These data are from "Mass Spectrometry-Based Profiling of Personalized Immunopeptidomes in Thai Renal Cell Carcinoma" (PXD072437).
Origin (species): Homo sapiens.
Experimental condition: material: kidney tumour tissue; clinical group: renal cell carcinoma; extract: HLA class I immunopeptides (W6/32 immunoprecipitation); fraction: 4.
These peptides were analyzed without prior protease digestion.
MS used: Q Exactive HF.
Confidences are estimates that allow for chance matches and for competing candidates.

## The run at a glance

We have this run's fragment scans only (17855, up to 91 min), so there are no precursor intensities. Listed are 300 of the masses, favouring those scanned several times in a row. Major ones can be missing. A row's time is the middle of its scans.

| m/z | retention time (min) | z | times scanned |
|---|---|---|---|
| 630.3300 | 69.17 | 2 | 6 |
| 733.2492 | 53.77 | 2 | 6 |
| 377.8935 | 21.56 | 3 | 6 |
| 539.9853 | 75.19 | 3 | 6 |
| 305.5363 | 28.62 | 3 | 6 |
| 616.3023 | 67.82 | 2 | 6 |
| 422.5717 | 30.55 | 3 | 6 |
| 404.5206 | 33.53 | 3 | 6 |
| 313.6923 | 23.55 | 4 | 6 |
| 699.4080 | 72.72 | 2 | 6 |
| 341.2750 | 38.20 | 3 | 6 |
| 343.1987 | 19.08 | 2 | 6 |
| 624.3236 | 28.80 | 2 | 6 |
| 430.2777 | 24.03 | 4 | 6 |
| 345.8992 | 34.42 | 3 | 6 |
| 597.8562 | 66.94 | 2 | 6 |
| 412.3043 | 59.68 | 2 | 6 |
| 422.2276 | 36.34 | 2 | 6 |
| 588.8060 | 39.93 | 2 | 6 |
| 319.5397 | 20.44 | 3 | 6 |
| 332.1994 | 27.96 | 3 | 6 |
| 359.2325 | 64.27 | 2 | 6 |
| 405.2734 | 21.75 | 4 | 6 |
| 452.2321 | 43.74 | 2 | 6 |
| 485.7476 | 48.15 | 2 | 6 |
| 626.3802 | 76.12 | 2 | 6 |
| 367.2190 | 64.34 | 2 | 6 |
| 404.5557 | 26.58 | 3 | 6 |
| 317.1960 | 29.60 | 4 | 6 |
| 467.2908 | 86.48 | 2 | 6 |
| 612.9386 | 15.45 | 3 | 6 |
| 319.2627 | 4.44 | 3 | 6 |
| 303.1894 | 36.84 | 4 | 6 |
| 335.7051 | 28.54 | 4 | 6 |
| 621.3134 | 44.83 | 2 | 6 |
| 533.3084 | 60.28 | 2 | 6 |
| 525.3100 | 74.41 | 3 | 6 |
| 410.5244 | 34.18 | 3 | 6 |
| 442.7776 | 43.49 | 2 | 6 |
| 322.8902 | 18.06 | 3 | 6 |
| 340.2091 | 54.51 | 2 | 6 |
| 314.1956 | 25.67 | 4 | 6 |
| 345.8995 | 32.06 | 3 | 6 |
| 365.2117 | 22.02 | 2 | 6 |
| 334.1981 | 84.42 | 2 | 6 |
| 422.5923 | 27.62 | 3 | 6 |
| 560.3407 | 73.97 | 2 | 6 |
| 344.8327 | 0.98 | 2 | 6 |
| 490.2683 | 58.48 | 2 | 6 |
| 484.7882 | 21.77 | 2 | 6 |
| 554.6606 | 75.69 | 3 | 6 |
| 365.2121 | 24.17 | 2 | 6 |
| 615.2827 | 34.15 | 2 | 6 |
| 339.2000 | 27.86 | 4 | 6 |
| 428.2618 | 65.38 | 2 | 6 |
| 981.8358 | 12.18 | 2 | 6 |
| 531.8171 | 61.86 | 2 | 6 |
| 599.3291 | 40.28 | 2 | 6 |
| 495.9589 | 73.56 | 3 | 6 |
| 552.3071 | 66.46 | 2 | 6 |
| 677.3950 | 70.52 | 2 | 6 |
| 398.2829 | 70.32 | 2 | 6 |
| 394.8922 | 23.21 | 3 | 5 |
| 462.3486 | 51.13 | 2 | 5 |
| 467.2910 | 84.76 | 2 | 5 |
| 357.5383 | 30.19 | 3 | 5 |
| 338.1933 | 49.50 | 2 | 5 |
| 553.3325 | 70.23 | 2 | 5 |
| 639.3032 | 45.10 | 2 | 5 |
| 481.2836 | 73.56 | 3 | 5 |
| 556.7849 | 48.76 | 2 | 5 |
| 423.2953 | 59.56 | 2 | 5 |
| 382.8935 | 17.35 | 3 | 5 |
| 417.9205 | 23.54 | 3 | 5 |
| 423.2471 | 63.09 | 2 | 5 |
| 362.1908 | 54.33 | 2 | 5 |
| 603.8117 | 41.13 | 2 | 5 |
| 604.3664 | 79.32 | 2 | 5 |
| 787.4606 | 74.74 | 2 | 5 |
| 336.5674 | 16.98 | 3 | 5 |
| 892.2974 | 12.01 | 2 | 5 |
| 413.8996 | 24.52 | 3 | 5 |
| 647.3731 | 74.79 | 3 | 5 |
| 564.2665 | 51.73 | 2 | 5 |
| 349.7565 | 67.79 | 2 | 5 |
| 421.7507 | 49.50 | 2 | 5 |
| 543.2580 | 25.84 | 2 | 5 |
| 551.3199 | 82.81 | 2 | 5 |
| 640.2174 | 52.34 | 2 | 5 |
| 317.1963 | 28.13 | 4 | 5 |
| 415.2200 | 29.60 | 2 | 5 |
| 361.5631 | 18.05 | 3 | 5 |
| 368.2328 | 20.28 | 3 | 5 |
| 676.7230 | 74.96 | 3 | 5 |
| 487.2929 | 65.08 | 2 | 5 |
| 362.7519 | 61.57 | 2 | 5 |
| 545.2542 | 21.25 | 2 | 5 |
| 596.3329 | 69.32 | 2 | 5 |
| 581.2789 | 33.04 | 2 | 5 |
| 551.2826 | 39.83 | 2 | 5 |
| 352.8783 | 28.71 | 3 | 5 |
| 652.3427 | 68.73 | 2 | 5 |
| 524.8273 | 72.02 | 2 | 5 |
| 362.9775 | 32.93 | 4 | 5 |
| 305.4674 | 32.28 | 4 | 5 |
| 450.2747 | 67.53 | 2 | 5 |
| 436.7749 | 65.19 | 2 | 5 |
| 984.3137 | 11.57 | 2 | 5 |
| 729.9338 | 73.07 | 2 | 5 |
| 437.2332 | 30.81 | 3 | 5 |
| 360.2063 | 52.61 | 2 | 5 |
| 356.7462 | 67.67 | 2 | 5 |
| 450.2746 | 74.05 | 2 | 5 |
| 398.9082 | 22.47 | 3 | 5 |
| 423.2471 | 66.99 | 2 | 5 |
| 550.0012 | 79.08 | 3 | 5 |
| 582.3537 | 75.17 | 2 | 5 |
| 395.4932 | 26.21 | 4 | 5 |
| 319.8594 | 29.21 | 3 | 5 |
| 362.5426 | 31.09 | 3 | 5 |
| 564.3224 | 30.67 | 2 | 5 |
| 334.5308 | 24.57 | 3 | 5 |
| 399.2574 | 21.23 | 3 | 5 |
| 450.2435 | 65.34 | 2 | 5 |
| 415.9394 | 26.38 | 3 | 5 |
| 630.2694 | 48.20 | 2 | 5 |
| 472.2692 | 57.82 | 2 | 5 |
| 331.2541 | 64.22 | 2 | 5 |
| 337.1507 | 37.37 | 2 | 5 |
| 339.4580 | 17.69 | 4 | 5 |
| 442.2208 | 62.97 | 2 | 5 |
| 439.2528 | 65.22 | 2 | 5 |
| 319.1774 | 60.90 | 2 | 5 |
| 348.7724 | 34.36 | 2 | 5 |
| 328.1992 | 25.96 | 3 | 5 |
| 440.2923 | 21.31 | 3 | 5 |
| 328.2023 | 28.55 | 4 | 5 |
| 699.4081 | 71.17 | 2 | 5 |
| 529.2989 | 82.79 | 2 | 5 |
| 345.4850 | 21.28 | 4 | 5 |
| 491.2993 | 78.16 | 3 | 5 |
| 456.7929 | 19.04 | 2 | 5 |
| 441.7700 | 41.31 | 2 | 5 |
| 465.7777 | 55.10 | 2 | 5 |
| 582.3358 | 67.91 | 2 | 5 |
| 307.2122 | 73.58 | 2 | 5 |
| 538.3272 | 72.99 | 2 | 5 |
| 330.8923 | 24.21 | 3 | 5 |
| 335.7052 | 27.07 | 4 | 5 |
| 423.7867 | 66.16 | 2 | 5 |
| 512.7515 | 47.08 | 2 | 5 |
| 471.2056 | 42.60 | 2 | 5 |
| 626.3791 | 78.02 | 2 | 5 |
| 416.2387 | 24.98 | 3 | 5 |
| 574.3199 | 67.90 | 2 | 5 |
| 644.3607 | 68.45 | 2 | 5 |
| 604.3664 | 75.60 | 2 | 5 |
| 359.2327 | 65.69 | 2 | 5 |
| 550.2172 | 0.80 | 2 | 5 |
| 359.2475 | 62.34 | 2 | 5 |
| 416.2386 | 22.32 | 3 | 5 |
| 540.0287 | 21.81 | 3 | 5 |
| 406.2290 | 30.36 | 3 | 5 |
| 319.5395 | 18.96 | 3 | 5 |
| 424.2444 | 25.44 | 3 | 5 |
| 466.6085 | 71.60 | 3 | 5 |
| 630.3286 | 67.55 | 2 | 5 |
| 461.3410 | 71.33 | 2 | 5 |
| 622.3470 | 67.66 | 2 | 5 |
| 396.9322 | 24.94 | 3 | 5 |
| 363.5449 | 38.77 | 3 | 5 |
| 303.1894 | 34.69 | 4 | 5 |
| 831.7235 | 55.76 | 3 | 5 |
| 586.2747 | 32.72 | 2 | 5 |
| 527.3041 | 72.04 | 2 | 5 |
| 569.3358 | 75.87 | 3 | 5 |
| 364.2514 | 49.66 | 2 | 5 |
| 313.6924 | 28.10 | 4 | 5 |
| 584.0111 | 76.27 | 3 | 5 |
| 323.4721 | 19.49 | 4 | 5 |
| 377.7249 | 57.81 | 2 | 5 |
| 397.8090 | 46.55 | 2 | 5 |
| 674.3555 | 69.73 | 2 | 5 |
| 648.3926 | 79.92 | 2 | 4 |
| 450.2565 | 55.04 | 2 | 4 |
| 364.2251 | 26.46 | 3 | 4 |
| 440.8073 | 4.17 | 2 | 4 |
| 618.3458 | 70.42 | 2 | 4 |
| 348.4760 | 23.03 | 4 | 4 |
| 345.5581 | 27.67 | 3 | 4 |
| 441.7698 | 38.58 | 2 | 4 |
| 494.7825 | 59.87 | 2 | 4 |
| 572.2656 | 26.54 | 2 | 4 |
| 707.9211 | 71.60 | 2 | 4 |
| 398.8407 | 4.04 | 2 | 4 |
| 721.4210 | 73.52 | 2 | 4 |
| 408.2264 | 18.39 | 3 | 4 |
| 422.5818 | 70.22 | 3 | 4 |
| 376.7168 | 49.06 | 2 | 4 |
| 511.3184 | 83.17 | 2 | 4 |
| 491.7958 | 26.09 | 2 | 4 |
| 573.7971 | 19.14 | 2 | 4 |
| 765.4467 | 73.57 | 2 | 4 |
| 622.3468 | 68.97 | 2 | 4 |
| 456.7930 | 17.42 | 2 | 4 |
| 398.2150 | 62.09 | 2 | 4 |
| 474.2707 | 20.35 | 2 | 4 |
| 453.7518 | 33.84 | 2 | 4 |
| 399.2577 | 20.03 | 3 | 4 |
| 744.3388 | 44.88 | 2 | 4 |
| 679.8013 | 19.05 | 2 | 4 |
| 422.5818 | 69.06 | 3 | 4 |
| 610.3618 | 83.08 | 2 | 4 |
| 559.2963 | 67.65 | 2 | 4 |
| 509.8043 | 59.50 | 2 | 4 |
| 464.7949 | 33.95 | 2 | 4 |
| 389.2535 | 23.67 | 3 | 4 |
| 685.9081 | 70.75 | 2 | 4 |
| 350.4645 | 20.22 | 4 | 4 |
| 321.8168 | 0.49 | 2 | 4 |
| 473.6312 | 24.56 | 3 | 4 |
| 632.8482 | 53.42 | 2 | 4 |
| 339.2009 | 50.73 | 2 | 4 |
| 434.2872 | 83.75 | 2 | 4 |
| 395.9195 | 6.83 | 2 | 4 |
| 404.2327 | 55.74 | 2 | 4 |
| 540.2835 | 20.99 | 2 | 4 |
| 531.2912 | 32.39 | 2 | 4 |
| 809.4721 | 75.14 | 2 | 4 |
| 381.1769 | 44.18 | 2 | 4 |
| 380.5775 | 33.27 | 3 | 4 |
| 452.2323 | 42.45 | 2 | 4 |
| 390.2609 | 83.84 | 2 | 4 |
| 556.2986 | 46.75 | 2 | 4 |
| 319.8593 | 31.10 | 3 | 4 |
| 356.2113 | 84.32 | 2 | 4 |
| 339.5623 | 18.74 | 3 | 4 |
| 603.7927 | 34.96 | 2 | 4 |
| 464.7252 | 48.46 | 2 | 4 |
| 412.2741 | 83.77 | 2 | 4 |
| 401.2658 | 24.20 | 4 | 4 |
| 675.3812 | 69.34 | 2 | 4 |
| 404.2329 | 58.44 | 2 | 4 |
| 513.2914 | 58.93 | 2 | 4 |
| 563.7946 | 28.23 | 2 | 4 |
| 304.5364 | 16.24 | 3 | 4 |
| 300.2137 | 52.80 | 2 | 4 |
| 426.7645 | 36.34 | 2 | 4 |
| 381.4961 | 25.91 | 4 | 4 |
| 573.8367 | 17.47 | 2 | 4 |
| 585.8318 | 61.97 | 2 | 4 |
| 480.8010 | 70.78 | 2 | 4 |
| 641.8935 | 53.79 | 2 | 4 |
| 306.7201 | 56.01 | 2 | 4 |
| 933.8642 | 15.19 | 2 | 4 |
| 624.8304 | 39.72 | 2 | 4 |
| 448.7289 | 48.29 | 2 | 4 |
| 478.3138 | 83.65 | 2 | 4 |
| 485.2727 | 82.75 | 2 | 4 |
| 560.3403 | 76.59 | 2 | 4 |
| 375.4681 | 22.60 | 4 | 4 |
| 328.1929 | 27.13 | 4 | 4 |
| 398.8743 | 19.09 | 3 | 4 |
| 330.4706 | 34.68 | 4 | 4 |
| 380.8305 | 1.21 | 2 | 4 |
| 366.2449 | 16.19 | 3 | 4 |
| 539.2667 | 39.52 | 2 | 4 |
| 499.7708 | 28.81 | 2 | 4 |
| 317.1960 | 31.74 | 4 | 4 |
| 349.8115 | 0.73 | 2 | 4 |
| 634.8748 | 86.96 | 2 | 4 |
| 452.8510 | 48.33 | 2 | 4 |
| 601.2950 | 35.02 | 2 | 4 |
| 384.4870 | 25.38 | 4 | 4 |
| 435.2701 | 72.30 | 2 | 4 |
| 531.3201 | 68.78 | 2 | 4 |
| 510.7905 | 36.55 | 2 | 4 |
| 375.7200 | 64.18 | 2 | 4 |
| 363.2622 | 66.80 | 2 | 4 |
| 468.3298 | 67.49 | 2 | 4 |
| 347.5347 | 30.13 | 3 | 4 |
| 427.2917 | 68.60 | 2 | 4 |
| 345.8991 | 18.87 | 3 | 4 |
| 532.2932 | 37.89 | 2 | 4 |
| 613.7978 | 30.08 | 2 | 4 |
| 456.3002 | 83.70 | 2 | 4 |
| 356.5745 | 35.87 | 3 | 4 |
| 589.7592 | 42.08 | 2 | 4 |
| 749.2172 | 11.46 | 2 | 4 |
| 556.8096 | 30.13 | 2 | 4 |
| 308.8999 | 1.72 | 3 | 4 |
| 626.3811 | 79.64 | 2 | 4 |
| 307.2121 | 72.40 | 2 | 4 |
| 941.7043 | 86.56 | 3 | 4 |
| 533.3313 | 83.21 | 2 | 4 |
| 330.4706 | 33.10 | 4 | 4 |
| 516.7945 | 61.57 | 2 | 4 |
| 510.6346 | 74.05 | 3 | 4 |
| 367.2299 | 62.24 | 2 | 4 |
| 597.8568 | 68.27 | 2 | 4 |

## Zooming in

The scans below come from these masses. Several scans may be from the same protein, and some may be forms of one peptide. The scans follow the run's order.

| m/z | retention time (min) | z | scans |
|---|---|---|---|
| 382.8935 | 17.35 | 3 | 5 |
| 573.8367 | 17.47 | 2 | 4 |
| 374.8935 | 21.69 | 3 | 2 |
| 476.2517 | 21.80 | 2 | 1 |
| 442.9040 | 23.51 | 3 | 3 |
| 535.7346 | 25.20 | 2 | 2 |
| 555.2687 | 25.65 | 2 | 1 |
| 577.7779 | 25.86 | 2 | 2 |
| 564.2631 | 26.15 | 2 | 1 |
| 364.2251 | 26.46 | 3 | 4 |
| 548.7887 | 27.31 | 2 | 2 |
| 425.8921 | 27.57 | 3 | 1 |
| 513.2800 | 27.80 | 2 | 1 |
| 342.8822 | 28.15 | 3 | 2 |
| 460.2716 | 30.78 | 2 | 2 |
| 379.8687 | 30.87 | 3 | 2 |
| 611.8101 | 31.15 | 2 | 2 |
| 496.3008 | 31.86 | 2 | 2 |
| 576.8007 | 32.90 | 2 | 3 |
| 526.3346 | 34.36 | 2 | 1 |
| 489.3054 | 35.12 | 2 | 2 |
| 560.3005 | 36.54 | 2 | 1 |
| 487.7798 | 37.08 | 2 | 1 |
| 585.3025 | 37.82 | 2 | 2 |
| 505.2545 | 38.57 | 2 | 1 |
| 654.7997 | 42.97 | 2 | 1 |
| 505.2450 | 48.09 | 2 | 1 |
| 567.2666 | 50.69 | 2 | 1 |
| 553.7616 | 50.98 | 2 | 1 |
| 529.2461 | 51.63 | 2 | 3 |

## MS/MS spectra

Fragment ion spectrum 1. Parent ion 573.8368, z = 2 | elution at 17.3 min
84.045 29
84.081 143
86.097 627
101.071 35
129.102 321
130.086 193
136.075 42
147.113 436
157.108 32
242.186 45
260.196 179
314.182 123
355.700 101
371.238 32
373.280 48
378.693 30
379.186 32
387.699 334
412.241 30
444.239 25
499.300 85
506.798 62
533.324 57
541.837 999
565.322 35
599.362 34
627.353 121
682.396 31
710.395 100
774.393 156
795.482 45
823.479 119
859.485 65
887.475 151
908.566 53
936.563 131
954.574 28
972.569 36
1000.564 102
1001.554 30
Proposed peptide: RTLQQM[+15.9949]LLK - 0.99
From: Inositol 1,4,5-trisphosphate-gated calcium channel ITPR3 (ITPR3, Q14573)
Explained peaks: prec-CH4SO++ at 541.837; immonium L/I at 86.097; y1+ at 147.113; b6++ at 387.699; y1-H2O+ at 129.102; y1-NH3+ at 130.086; y2+ at 260.196; b6+ at 774.393; b7+ at 887.475; immonium K-NH3 at 84.081; b8-CH4SO+ at 936.563; b5++ at 314.182; b5+ at 627.353; b7-CH4SO+ at 823.479; b8+ at 1000.564; b6-CH4SO+ at 710.395; b4+ at 499.300; a7+ at 859.485; y3+ at 373.280; y2-H2O+ at 242.186; a8+ at 972.569; prec-NH3++ at 565.322; immonium Q at 101.071; a5+ at 599.362; b3+ at 371.238; b6-NH3++ at 379.186; b6-H2O++ at 378.693; b8+ isotope at 1001.554; immonium Q-NH3 at 84.045; b7++ at 444.239

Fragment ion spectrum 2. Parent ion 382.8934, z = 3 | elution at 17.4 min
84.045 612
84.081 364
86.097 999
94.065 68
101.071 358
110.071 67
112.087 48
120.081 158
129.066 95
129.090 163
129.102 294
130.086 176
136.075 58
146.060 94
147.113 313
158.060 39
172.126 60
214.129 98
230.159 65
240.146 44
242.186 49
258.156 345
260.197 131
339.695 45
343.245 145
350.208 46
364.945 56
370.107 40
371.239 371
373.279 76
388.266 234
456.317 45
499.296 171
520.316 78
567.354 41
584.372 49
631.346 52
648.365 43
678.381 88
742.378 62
The same neutral mass as scan 1, at another charge and at about the same time. Shared peaks include scan 1's b3+, b4+, y1+, y2+ and y3+.
Proposed peptide: RTLQQM[+15.9949]LLK - 0.99
From: Inositol 1,4,5-trisphosphate-gated calcium channel ITPR3 (ITPR3, Q14573)
Explained peaks: immonium L/I at 86.097; immonium Q-NH3 at 84.045; b3+ at 371.239; immonium K-NH3 at 84.081; immonium Q at 101.071; b2+ at 258.156; y1+ at 147.113; y1-H2O+ at 129.102; y1-NH3+ at 130.086; b4+ at 499.296; a3+ at 343.245; y2+ at 260.197; y4+ at 520.316; y3+ at 373.279; a2+ at 230.159; y5-NH3+ at 631.346; y5-CH4SO+ at 584.372; y2-H2O+ at 242.186; immonium R-NH3 at 112.087; y4-CH4SO+ at 456.317; b2-H2O+ at 240.146; y5+ at 648.365

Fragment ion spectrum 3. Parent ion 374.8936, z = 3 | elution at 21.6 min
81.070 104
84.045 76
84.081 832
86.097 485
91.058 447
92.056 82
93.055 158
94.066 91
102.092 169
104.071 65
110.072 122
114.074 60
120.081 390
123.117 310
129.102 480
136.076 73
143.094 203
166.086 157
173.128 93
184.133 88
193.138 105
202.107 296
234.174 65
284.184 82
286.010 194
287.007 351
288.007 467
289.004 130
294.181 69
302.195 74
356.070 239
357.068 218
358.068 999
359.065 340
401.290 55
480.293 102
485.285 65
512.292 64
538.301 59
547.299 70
Proposed peptide: KTKLNPFKF - 0.90
From: Snurportin-1 (SNUPN, O95149)
Explained peaks: immonium K-NH3 at 84.081; immonium L/I at 86.097; immonium F at 120.081; y1+ at 166.086; b5-H2O++ at 284.184; y2+ at 294.181; y4+ at 538.301

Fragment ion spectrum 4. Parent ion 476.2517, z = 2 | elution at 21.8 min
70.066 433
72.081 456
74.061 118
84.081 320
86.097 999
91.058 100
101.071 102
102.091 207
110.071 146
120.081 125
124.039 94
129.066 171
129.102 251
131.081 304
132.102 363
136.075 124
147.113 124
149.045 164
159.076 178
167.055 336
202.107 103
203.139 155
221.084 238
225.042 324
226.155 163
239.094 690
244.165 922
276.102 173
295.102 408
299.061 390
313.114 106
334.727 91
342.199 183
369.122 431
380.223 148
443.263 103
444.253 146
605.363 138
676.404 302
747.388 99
Proposed peptide: AGM[+15.9949]ATFLPK - 0.99
From: Solute carrier organic anion transporter family member 2B1 (SLCO2B1, O94956)
Explained peaks: immonium L/I at 86.097; y2+ at 244.165; immonium P at 70.066; immonium K-NH3 at 84.081; y6+ at 676.404; y1-H2O+ at 129.102; b3+ at 276.102; b2+ at 129.066; y2-H2O+ at 226.155; prec-CH4SO++ at 444.253; y5+ at 605.363; immonium F at 120.081; y1+ at 147.113; immonium T at 74.061; a2+ at 101.071

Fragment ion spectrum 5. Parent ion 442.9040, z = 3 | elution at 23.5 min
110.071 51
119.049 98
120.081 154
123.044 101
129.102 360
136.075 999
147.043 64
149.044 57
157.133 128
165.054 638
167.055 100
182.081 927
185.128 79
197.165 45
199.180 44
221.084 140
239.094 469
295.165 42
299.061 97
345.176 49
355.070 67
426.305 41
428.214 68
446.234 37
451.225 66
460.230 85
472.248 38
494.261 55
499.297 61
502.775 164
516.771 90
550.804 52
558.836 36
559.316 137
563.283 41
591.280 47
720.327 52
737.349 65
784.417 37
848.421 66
Proposed peptide: KTDM[+15.9949]VEKALLY - 0.99
From: Unconventional myosin-Id (MYO1D, O94832)
Explained peaks: immonium Y at 136.075; y1+ at 182.081; int AL-CO at 157.133; b9++ at 516.771; b8++ at 460.230; int AL at 185.128; b4-CH4SO+ at 428.214; b7+ at 848.421; b8-H2O++ at 451.225; b6+ at 720.327; b3+ at 345.176; b5+ at 591.280; y2+ at 295.165; int KALL at 426.305; a5+ at 563.283; b7-CH4SO+ at 784.417

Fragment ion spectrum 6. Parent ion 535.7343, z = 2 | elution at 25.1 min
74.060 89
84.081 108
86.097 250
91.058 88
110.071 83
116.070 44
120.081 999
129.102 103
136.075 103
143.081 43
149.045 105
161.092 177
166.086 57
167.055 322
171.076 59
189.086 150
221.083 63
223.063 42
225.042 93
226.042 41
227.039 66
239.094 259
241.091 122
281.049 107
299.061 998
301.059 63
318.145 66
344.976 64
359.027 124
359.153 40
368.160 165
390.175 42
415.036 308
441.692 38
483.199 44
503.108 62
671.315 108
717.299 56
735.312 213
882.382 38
Proposed peptide: TSFPM[+15.9949]THSF - 0.99
From: Mucin-3A (MUC3A, Q02505) (or a close relative)
Explained peaks: immonium F at 120.081; y6+ at 735.312; a2+ at 161.092; y6++ at 368.160; b2+ at 189.086; y6-CH4SO+ at 671.315; a1+ at 74.060; immonium H at 110.071; b3-H2O+ at 318.145; b2-H2O+ at 171.076; y1+ at 166.086; y6-H2O+ at 717.299; int PM[+15.9949]TH at 483.199; y3+ at 390.175; y6-H2O++ at 359.153; y7++ at 441.692; y7+ at 882.382

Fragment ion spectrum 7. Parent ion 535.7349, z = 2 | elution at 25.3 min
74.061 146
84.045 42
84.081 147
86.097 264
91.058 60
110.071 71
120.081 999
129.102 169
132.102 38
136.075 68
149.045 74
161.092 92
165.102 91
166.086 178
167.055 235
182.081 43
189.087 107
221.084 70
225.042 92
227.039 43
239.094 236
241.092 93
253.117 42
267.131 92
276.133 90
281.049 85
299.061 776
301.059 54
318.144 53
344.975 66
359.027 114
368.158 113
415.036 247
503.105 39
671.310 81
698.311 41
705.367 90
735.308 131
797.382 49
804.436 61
The same precursor as scan 6 and at about the same time. Recurring here: that scan's b2+, y1+, y6+ and y6++.
Proposed peptide: TSFPM[+15.9949]THSF - 0.99
From: Mucin-3A (MUC3A, Q02505) (or a close relative)
Explained peaks: immonium F at 120.081; y1+ at 166.086; a1+ at 74.061; y6+ at 735.308; y6++ at 368.158; b2+ at 189.087; a2+ at 161.092; y6-CH4SO+ at 671.310; immonium H at 110.071; b3-H2O+ at 318.144; y2+ at 253.117

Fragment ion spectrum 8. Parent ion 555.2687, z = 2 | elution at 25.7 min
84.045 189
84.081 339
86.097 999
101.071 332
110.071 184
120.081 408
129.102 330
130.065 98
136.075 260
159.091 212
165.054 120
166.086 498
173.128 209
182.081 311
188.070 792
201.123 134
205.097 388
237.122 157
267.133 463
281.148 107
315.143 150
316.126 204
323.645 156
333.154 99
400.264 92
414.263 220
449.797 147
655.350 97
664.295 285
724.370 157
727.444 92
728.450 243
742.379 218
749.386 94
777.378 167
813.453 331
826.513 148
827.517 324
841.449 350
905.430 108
Proposed peptide: KTGETM[+15.9949]IQW - 0.90
From: Serine/threonine-protein phosphatase 4 regulatory subunit 2 (PPP4R2, Q9NY27)
Explained peaks: immonium L/I at 86.097; y1+ at 205.097; b8-CH4SO+ at 841.449; immonium K-NH3 at 84.081; immonium Q at 101.071; b6+ at 664.295; immonium W at 159.091; y2-NH3+ at 316.126; immonium E-H2O at 84.045; b7+ at 777.378; b6-H2O++ at 323.645; y2-H2O+ at 315.143; b8+ at 905.430; y2+ at 333.154; a7+ at 749.386

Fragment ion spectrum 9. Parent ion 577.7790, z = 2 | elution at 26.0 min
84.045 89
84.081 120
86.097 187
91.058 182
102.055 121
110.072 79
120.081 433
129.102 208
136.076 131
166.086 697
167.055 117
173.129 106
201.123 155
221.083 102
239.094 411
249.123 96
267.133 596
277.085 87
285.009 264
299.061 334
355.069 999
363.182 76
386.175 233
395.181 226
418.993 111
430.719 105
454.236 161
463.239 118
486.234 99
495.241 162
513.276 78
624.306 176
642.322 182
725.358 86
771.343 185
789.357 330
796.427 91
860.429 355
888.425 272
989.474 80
Proposed peptide: EQRVEM[+15.9949]VTF - 0.99
From: Protein TAMALIN (TAMALIN, Q7Z6J2)
Explained peaks: y1+ at 166.086; y2+ at 267.133; immonium F at 120.081; a7+ at 860.429; b6+ at 789.357; b7+ at 888.425; b6-H2O++ at 386.175; b6++ at 395.181; b6-H2O+ at 771.343; b5+ at 642.322; b5-H2O+ at 624.306; b8++ at 495.241; int VT at 201.123; a1+ at 102.055; int VT-CO at 173.129; b8-H2O++ at 486.234; y2-H2O+ at 249.123; immonium E-H2O at 84.045; int EM[+15.9949] at 277.085; b6-CH4SO+ at 725.358; b8+ at 989.474; b4+ at 513.276

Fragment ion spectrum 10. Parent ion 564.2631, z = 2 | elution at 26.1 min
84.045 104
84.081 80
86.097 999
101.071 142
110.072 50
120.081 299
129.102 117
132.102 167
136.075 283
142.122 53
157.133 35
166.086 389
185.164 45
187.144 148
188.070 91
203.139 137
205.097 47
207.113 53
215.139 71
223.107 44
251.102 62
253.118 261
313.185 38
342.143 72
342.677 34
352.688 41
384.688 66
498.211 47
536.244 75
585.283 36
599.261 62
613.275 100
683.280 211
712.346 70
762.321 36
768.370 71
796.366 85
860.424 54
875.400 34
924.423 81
Proposed peptide: LTM[+15.9949]NHVYSF - 0.99
From: Nck-associated protein 1-like (NCKAP1L, P55160)
Explained peaks: immonium L/I at 86.097; y1+ at 166.086; immonium F at 120.081; immonium Y at 136.075; y2+ at 253.118; a2+ at 187.144; b5+ at 613.275; b2+ at 215.139; b6+ at 712.346; int YS at 251.102; immonium H at 110.072; int M[+15.9949]NHV at 498.211; int YS-CO at 223.107; a5+ at 585.283; b7+ at 875.400

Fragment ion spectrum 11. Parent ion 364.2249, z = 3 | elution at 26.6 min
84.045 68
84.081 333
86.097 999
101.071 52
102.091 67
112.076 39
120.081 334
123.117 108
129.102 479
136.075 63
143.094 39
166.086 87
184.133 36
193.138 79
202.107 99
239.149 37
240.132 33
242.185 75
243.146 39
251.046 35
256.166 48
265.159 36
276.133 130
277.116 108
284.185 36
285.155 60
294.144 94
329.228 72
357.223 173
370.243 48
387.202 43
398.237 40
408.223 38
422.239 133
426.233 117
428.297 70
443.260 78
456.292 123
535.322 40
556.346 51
Proposed peptide: KISNIIKQF - 0.99
From: Ras-related GTP-binding protein A (RRAGA, Q7L523) (or a close relative)
Explained peaks: immonium L/I at 86.097; immonium F at 120.081; immonium K-NH3 at 84.081; y3+ at 422.239; y2-H2O+ at 276.133; b4-NH3+ at 426.233; y2-NH3+ at 277.116; y2+ at 294.144; y1+ at 166.086; b4+ at 443.260; b2+ at 242.185; immonium Q-NH3 at 84.045; immonium Q at 101.071; b5+ at 556.346; int IKQ at 370.243; y4+ at 535.322

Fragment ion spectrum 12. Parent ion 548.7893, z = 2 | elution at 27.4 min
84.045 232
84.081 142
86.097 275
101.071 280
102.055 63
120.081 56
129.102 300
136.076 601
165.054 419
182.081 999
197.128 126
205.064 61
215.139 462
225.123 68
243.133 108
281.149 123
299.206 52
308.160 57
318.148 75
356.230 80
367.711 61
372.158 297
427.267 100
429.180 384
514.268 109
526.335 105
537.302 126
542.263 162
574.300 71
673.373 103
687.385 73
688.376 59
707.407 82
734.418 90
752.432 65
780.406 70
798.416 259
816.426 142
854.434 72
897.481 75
Proposed peptide: ELM[+15.9949]GLKQVY - 0.99
From: Nurim (NRM, Q8IXM6)
Explained peaks: y1+ at 182.081; immonium Y at 136.076; a2+ at 215.139; b4-H2O+ at 429.180; b3-H2O+ at 372.158; immonium Q at 101.071; immonium L/I at 86.097; b7-H2O+ at 798.416; immonium E-H2O at 84.045; b5-H2O+ at 542.263; immonium K-NH3 at 84.081; b7+ at 816.426; y4+ at 537.302; y2+ at 281.149; b2+ at 243.133; int GLKQ at 427.267; y6+ at 707.407; int KQV at 356.230; b8-H2O+ at 897.481; int LM[+15.9949]G at 318.148; y7+ at 854.434; b2-H2O+ at 225.123; b7-CH4SO+ at 752.432; a1+ at 102.055; int M[+15.9949]G at 205.064; int GLK at 299.206

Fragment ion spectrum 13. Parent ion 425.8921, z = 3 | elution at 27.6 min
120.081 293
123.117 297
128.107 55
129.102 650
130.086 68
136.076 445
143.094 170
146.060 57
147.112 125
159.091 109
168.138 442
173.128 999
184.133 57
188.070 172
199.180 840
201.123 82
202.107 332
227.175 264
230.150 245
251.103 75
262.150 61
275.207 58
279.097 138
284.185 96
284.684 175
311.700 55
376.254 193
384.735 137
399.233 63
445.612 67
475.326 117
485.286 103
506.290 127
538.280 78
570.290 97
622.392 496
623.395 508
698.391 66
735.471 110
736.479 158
Proposed peptide: SIYDVKYLM[+15.9949]K - 0.99
From: CCR4-NOT transcription complex subunit 8 (CNOT8, Q9UFF9)
Explained peaks: a2+ at 173.128; y1-H2O+ at 129.102; immonium Y at 136.076; y2-CH4SO+ at 230.150; y4-CH4SO+ at 506.290; y1+ at 147.112; y4+ at 570.290; b2+ at 201.123; y8++ at 538.280; y1-NH3+ at 130.086; y5+ at 698.391; y6++ at 399.233

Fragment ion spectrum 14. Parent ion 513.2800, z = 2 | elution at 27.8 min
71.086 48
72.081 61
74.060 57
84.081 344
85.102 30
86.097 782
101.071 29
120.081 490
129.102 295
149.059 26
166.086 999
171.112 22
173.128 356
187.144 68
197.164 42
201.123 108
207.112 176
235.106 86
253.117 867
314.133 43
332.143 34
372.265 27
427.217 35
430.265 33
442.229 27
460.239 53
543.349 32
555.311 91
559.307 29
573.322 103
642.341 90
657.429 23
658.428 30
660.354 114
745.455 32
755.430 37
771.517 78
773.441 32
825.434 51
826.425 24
Proposed peptide: TVKTETISF - 0.99
From: Band 4.1-like protein 3 (EPB41L3, Q9Y2J2)
Explained peaks: y1+ at 166.086; y2+ at 253.117; immonium L/I at 86.097; immonium F at 120.081; a2+ at 173.128; immonium K-NH3 at 84.081; b6+ at 660.354; b2+ at 201.123; b6-H2O+ at 642.341; y2-H2O+ at 235.106; immonium V at 72.081; a1+ at 74.060; int KTET at 460.239; y7+ at 825.434; int TET-H2O at 314.133; b7-H2O+ at 755.430; int TET at 332.143; b4+ at 430.265; b7+ at 773.441; b5+ at 559.307; y7+ isotope at 826.425

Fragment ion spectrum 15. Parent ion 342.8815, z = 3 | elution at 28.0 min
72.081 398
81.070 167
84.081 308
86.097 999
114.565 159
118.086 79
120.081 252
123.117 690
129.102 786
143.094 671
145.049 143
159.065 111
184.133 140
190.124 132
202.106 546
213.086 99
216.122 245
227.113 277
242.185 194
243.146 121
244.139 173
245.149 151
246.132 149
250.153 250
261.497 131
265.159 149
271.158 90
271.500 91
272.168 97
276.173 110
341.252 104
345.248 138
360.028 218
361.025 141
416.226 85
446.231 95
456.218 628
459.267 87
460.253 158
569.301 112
Proposed peptide: SRPDLLKVV - 0.99
From: CDK5 regulatory subunit-associated protein 2 (CDK5RAP2, Q96SN8)
Explained peaks: immonium L/I at 86.097; b4+ at 456.218; immonium V at 72.081; immonium K-NH3 at 84.081; b2-NH3+ at 227.113; b2+ at 244.139; y3+ at 345.248; b5+ at 569.301; int LKV at 341.252; y1+ at 118.086

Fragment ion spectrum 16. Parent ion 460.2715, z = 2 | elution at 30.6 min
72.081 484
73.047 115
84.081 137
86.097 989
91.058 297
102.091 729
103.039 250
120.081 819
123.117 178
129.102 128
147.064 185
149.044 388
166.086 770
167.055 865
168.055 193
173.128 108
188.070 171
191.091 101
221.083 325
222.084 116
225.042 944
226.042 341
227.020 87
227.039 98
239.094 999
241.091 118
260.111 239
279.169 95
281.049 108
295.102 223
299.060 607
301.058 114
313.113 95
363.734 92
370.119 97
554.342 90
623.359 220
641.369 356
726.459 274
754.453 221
Proposed peptide: VARGVASLF - 0.40; alternatively VQRAVSLF - 0.30; alternatively NIARVSLF - 0.05; alternatively LNRSGIIF - 0.05; alternatively anything else - 0.20
More than one sequence is compatible with the scan.
Explained peaks for the leading candidate: immonium L/I at 86.097; immonium F at 120.081; y1+ at 166.086; immonium V at 72.081; b7+ at 641.369; a8+ at 726.459; b8+ at 754.453; b7-H2O+ at 623.359; y2+ at 279.169; b6+ at 554.342

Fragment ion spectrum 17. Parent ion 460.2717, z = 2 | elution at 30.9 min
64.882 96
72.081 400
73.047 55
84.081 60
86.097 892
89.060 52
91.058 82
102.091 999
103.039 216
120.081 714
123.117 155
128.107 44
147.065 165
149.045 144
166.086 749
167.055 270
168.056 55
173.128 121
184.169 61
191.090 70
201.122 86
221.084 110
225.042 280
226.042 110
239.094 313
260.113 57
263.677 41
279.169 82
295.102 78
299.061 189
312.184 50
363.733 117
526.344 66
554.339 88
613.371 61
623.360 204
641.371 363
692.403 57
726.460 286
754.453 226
Proposed peptide: VQRAVSLF - 0.70; alternatively NIARVSLF - 0.15; alternatively VARGVASLF - 0.10
More than one sequence is compatible with the scan.
From: Signal-induced proliferation-associated 1-like protein 3 (SIPA1L3, O60292), if the peptide is right
Explained peaks for the leading candidate: immonium L/I at 86.097; y1+ at 166.086; immonium F at 120.081; immonium V at 72.081; b6+ at 641.371; a7+ at 726.460; b7+ at 754.453; b6-H2O+ at 623.360; int SL-CO at 173.128; b5+ at 554.339; int SL at 201.122; y2+ at 279.169; a5+ at 526.344; a6+ at 613.371; y6+ at 692.403; b6-H2O++ at 312.184

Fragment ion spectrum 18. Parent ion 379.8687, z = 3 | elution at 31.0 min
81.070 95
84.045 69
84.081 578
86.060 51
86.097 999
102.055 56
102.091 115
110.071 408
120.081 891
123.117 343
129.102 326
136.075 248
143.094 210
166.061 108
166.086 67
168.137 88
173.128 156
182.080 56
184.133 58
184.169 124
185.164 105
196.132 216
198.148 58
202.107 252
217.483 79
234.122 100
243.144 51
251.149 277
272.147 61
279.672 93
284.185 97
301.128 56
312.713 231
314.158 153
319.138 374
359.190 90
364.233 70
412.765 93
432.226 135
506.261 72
Proposed peptide: KTEFSIIHY - 0.99
From: Myosin-11 (MYH11, P35749)
Explained peaks: immonium L/I at 86.097; immonium F at 120.081; immonium K-NH3 at 84.081; immonium H at 110.071; y2+ at 319.138; int IH at 251.149; immonium Y at 136.075; y3+ at 432.226; b3+ at 359.190; b4+ at 506.261; int IIH at 364.233; immonium E-H2O at 84.045; immonium E at 102.055; y1+ at 182.080; y2-H2O+ at 301.128

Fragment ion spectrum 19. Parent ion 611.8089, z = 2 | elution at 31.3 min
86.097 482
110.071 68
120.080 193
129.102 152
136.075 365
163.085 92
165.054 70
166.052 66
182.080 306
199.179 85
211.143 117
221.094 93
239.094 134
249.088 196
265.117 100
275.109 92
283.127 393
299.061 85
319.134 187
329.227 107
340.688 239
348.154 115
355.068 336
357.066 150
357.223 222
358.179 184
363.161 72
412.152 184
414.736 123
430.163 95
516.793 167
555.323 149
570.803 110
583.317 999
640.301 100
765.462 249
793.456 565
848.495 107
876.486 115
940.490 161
Proposed peptide: RSLPEPLM[+15.9949]TY - 0.99
From: Rho GTPase-activating protein 10 (ARHGAP10, A1A4S6)
Explained peaks: b5+ at 583.317; b7+ at 793.456; immonium L/I at 86.097; y2+ at 283.127; immonium Y at 136.075; y1+ at 182.080; a7+ at 765.462; b6++ at 340.688; b3+ at 357.223; int M[+15.9949]T at 249.088; int PLM[+15.9949] at 358.179; y3-H2O+ at 412.152; b8+ at 940.490; a5+ at 555.323; int LP at 211.143; b8-CH4SO+ at 876.486; a3+ at 329.227; y5+ at 640.301; y2-H2O+ at 265.117; y3+ at 430.163; int M[+15.9949]T-CO at 221.094

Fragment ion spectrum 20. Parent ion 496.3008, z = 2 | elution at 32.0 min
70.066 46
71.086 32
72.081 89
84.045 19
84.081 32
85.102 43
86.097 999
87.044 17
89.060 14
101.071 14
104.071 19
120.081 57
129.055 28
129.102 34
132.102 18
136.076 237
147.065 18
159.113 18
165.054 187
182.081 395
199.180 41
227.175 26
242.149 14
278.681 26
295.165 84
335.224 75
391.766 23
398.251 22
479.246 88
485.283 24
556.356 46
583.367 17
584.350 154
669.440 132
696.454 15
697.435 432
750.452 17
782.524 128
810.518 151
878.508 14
Proposed peptide: LQRSVLLY - 0.99
From: Beta-glucuronidase (GUSB, P08236)
Explained peaks: immonium L/I at 86.097; b6+ at 697.435; y1+ at 182.081; immonium Y at 136.076; b5+ at 584.350; b7+ at 810.518; a6+ at 669.440; a7+ at 782.524; immonium V at 72.081; y2+ at 295.165; a5+ at 556.356; int LL-CO at 199.180; int LL at 227.175; b4+ at 485.283; b3+ at 398.251; immonium Q-NH3 at 84.045; y6+ at 750.452; y7+ at 878.508; immonium Q at 101.071; b2+ at 242.149

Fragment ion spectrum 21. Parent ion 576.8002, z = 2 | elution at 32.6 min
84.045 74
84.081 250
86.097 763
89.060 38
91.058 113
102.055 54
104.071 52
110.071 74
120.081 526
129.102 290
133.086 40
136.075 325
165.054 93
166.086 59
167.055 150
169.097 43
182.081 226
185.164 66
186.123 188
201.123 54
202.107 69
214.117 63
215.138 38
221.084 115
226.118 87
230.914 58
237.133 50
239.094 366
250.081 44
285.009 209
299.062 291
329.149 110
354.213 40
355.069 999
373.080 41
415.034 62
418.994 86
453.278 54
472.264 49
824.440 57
Proposed peptide: PQKVIEEFY - 0.99
From: Solute carrier family 2, facilitated glucose transporter member 1 (SLC2A1, P11166)
Explained peaks: immonium L/I at 86.097; immonium F at 120.081; immonium Y at 136.075; immonium K-NH3 at 84.081; y1+ at 182.081; y2+ at 329.149; b2+ at 226.118; immonium E-H2O at 84.045; b4+ at 453.278; immonium E at 102.055; b3+ at 354.213

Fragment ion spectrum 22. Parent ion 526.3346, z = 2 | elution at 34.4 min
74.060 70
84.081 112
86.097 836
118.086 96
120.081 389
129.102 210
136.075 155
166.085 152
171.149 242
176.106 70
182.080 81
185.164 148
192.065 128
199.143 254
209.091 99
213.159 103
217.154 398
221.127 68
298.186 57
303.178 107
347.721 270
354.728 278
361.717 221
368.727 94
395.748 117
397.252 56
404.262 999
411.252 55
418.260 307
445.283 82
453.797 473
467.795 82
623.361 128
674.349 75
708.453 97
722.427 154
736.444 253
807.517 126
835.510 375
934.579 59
Proposed peptide: [-17.0265]-QRNKLIVVV - 0.99
From: Extended synaptotagmin-2 (ESYT2, A0FGR8)
Explained peaks: immonium L/I at 86.097; y2+ at 217.154; b7+ at 835.510; b7++ at 418.260; y2-H2O+ at 199.143; b6+ at 736.444; b5+ at 623.361; a7+ at 807.517; immonium K-NH3 at 84.081; b5-H2O++ at 303.178; a6+ at 708.453; y1+ at 118.086; b6++ at 368.727; b8++ at 467.795; b8+ at 934.579

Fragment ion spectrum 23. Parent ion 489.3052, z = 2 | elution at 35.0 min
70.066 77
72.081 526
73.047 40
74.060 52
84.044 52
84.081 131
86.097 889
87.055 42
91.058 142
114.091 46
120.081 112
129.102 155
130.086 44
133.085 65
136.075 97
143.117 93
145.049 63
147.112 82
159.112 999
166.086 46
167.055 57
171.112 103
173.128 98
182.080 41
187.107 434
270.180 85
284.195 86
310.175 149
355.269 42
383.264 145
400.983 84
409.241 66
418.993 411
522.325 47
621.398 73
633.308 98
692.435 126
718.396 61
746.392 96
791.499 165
Proposed peptide: SVVAVLVYK - 0.99
From: Toll-like receptor 4 (TLR4, O00206)
Explained peaks: a2+ at 159.112; immonium L/I at 86.097; immonium V at 72.081; b2+ at 187.107; y7+ at 791.499; y1-H2O+ at 129.102; y2+ at 310.175; int VAVL at 383.264; immonium K-NH3 at 84.081; y6+ at 692.435; int VA at 171.112; immonium Y at 136.075; int VA-CO at 143.117; int AVL at 284.195; int VVA at 270.180; y1+ at 147.112; y5+ at 621.398; y3+ at 409.241; y4+ at 522.325; y1-NH3+ at 130.086

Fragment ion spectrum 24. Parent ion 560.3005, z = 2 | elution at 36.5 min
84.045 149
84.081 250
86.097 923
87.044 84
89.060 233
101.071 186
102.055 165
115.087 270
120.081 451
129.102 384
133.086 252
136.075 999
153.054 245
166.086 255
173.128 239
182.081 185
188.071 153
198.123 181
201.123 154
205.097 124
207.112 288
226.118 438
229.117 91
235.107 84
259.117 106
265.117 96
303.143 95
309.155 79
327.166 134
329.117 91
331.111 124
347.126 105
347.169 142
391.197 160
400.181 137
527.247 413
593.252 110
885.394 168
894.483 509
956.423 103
Proposed peptide: PQPQFISRF - 0.40; alternatively anything else - 0.60
From: Serine/threonine-protein kinase Nek8 (NEK8, Q86SG6), if the peptide is right
Explained peaks: immonium L/I at 86.097; y7+ at 894.483; immonium F at 120.081; b2+ at 226.118; y1+ at 166.086; immonium Q at 101.071; a2+ at 198.123; y3-H2O+ at 391.197; immonium Q-NH3 at 84.045

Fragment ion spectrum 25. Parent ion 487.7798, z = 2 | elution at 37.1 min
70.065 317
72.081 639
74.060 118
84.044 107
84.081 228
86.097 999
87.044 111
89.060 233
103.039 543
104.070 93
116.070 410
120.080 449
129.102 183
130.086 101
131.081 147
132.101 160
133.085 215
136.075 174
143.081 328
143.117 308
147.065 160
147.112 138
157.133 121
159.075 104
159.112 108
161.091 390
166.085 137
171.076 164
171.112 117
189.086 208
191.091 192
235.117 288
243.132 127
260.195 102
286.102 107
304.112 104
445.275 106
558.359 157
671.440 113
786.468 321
Proposed peptide: STDLLNALK - 0.99
From: UDP-glucuronosyltransferase 2B7 (UGT2B7, P16662) (or a close relative)
Explained peaks: immonium L/I at 86.097; a2+ at 161.091; y7+ at 786.468; immonium K-NH3 at 84.081; b2+ at 189.086; y1-H2O+ at 129.102; b2-H2O+ at 171.076; y5+ at 558.359; y1+ at 147.112; immonium T at 74.060; y6+ at 671.440; b3-H2O+ at 286.102; y4+ at 445.275; b3+ at 304.112; y2+ at 260.195; y1-NH3+ at 130.086

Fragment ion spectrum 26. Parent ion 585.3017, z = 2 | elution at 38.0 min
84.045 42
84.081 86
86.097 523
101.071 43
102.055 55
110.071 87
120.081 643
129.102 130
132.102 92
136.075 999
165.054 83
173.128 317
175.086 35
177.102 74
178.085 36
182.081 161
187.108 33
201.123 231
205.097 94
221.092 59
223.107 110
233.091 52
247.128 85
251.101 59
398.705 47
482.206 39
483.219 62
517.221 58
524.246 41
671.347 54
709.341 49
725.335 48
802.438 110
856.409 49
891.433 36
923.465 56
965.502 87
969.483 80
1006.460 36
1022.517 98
Proposed peptide: FGYSNRVVDL - 0.99
From: Glyceraldehyde-3-phosphate dehydrogenase (GAPDH, P04406)
Explained peaks: immonium Y at 136.075; immonium F at 120.081; immonium L/I at 86.097; y7+ at 802.438; int YS-CO at 223.107; y9+ at 1022.517; b2+ at 205.097; y1+ at 132.102; y8+ at 965.502; y2+ at 247.128; a2+ at 177.102; int GY at 221.092; int YS at 251.101; b8+ at 923.465; int YS-H2O at 233.091; b6+ at 725.335

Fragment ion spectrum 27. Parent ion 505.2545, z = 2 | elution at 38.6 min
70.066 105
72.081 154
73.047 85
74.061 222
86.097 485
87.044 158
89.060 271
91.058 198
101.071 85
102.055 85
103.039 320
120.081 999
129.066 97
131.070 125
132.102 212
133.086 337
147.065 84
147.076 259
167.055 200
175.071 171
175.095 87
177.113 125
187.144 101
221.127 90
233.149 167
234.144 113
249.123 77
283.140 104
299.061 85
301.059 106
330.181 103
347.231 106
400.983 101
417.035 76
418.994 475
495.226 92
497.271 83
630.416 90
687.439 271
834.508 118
Proposed peptide: FTVM[+15.9949]PGQTL - 0.99
From: ATP-binding cassette sub-family B member 6 (ABCB6, Q9NP58)
Explained peaks: immonium F at 120.081; immonium L/I at 86.097; immonium T at 74.061; y1+ at 132.102; y2+ at 233.149; immonium V at 72.081; immonium P at 70.066; int PGQ at 283.140; b3-H2O+ at 330.181; b4+ at 495.226; a2+ at 221.127; immonium Q at 101.071; y5-H2O+ at 497.271; b2+ at 249.123

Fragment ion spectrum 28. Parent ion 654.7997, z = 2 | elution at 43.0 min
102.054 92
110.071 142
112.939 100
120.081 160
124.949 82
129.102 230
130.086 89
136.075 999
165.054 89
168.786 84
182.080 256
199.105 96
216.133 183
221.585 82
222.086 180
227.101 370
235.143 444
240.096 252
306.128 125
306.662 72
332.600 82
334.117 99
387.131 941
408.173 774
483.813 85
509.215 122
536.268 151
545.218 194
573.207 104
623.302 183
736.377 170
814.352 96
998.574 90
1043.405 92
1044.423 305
Proposed peptide: [-17.0265]-QQM[+15.9949]WISKPEY - 0.99
From: Actin, gamma-enteric smooth muscle (ACTG2, P63267)
Explained peaks: immonium Y at 136.075; b3+ at 387.131; y3+ at 408.173; int PE at 227.101; y1+ at 182.080; b2+ at 240.096; a4+ at 545.218; y5+ at 623.302; int SK at 216.133; b2-H2O+ at 222.086; y6+ at 736.377; y4+ at 536.268; int M[+15.9949]W-CO at 306.128; b4-CH4SO+ at 509.215; b4+ at 573.207; int M[+15.9949]W at 334.117; int PE-CO at 199.105; immonium E at 102.054

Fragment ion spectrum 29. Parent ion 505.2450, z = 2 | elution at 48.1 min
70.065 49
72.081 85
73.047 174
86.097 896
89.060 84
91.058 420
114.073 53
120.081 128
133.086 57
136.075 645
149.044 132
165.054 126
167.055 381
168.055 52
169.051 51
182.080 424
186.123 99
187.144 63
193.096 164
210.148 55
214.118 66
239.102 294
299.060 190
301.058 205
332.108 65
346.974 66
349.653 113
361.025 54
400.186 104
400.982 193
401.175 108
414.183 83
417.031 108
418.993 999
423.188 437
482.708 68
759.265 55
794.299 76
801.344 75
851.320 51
Proposed peptide: NVDESLLGY - 0.90
From: Glutamine-dependent NAD(+) synthetase (NADSYN1, Q6IA69)
Explained peaks: immonium L/I at 86.097; immonium Y at 136.075; y1+ at 182.080; y2+ at 239.102; a2+ at 186.123; immonium V at 72.081; b2+ at 214.118; int DES at 332.108

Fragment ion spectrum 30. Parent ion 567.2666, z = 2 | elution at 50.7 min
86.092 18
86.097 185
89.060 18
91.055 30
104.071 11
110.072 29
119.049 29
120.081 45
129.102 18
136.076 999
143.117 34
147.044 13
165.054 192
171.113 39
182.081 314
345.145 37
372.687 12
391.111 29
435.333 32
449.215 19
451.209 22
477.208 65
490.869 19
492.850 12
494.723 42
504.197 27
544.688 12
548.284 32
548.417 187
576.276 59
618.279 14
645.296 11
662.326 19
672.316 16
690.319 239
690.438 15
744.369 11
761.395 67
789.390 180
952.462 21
Proposed peptide: [-17.0265]-QLDHVNVYY - 0.99
From: Ras-associated and pleckstrin homology domains-containing protein 1 (RAPH1, Q70E73)
Explained peaks: immonium Y at 136.076; y1+ at 182.081; b6+ at 690.319; immonium L/I at 86.097; b7+ at 789.390; a7+ at 761.395; b4+ at 477.208; b5+ at 576.276; y2+ at 345.145; a5+ at 548.284; immonium H at 110.072; a4+ at 449.215; a6+ at 662.326; b6-H2O+ at 672.316

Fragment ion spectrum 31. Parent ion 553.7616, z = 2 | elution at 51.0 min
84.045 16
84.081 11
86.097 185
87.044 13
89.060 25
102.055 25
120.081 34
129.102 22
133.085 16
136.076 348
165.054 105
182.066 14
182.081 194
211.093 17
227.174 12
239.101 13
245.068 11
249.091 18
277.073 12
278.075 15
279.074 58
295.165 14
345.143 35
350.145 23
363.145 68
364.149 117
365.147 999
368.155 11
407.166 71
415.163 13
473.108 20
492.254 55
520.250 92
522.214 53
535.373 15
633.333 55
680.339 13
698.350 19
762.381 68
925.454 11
Proposed peptide: [-17.0265]-QTHGILEYY - 0.99
From: Probable ATP-dependent RNA helicase DDX41 (DDX41, Q9UJV9)
Explained peaks: immonium Y at 136.076; y1+ at 182.081; immonium L/I at 86.097; b5+ at 520.250; b4+ at 407.166; b7+ at 762.381; a5+ at 492.254; b6+ at 633.333; y2+ at 345.143; immonium E at 102.055; b3+ at 350.145; a1+ at 84.045

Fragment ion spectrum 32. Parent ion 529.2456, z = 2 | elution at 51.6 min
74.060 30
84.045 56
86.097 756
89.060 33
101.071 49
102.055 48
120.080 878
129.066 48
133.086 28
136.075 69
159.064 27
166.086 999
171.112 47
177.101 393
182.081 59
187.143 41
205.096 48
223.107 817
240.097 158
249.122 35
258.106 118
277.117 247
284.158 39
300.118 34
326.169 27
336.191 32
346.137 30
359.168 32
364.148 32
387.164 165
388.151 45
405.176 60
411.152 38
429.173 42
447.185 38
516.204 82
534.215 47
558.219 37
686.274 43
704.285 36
Proposed peptide: EQFESTIGF - 0.99
From: Band 4.1-like protein 3 (EPB41L3, Q9Y2J2) (or a close relative)
Explained peaks: y1+ at 166.086; immonium F at 120.080; y2+ at 223.107; immonium L/I at 86.097; int FE at 277.117; b3-H2O+ at 387.164; b2-H2O+ at 240.097; b2+ at 258.106; b4-H2O+ at 516.204; b3+ at 405.176; immonium E-H2O at 84.045; immonium Q at 101.071; y2-H2O+ at 205.096; a1+ at 102.055; b4+ at 534.215; int IG at 171.112; b3-NH3+ at 388.151; b6-H2O+ at 704.285; int FE-CO at 249.122; int FES at 364.148; y3+ at 336.191; int FES-H2O at 346.137; immonium T at 74.060

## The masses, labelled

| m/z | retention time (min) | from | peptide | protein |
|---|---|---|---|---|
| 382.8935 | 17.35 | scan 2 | RTLQQM[+15.9949]LLK | ITPR3 |
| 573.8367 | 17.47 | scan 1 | RTLQQM[+15.9949]LLK | ITPR3 |
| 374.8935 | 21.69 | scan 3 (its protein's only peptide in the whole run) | KTKLNPFKF | SNUPN (rests on one peptide) |
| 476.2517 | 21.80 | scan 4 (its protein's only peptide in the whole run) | AGM[+15.9949]ATFLPK | SLCO2B1 (rests on one peptide) |
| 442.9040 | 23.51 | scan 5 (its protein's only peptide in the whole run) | KTDM[+15.9949]VEKALLY | MYO1D (rests on one peptide) |
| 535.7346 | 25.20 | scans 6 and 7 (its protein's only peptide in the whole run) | TSFPM[+15.9949]THSF | MUC3A (or a close relative) (rests on one peptide) |
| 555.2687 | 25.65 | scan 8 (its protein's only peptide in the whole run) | KTGETM[+15.9949]IQW | PPP4R2 (rests on one peptide) |
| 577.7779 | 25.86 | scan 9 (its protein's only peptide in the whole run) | EQRVEM[+15.9949]VTF | TAMALIN (rests on one peptide) |
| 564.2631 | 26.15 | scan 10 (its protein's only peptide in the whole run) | LTM[+15.9949]NHVYSF | NCKAP1L (rests on one peptide) |
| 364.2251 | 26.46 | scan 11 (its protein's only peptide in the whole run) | KISNIIKQF | RRAGA (or a close relative) (rests on one peptide) |
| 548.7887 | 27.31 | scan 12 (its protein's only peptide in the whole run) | ELM[+15.9949]GLKQVY | NRM (rests on one peptide) |
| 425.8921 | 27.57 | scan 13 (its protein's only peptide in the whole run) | SIYDVKYLM[+15.9949]K | CNOT8 (rests on one peptide) |
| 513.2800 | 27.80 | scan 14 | TVKTETISF | EPB41L3 |
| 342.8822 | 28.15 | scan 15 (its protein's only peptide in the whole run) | SRPDLLKVV | CDK5RAP2 (rests on one peptide) |
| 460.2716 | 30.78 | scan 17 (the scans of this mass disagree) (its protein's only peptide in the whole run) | VQRAVSLF (uncertain) | SIPA1L3, if the peptide is right (rests on one peptide) |
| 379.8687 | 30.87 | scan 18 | KTEFSIIHY | MYH11 |
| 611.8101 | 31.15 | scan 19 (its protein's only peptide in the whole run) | RSLPEPLM[+15.9949]TY | ARHGAP10 (rests on one peptide) |
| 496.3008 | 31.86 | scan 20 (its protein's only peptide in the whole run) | LQRSVLLY | GUSB (rests on one peptide) |
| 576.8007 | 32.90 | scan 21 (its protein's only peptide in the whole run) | PQKVIEEFY | SLC2A1 (rests on one peptide) |
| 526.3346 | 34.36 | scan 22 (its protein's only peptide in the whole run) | [-17.0265]-QRNKLIVVV | ESYT2 (rests on one peptide) |
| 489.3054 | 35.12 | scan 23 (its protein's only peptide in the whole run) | SVVAVLVYK | TLR4 (rests on one peptide) |
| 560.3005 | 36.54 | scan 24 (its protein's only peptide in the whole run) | PQPQFISRF (only a guess) | NEK8, if the peptide is right (rests on one peptide) |
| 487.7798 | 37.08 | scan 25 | STDLLNALK | UGT2B7 (or a close relative) |
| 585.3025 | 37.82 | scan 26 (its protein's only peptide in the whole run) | FGYSNRVVDL | GAPDH (rests on one peptide) |
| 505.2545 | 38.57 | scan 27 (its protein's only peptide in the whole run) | FTVM[+15.9949]PGQTL | ABCB6 (rests on one peptide) |
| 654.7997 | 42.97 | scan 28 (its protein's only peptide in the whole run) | [-17.0265]-QQM[+15.9949]WISKPEY | ACTG2 (rests on one peptide) |
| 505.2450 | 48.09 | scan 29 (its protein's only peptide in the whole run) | NVDESLLGY | NADSYN1 (rests on one peptide) |
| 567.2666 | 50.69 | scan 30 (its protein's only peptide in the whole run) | [-17.0265]-QLDHVNVYY | RAPH1 (rests on one peptide) |
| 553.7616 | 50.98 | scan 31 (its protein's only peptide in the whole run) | [-17.0265]-QTHGILEYY | DDX41 (rests on one peptide) |
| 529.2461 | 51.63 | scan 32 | EQFESTIGF | EPB41L3 (or a close relative) |

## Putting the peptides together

- Scans 14 and 32: 2 peptides of Band 4.1-like protein 3 (EPB41L3, Q9Y2J2). These scans cover residues 357-365 and 950-958 of its 1087 residues. 1 of the peptides could also come from a close relative.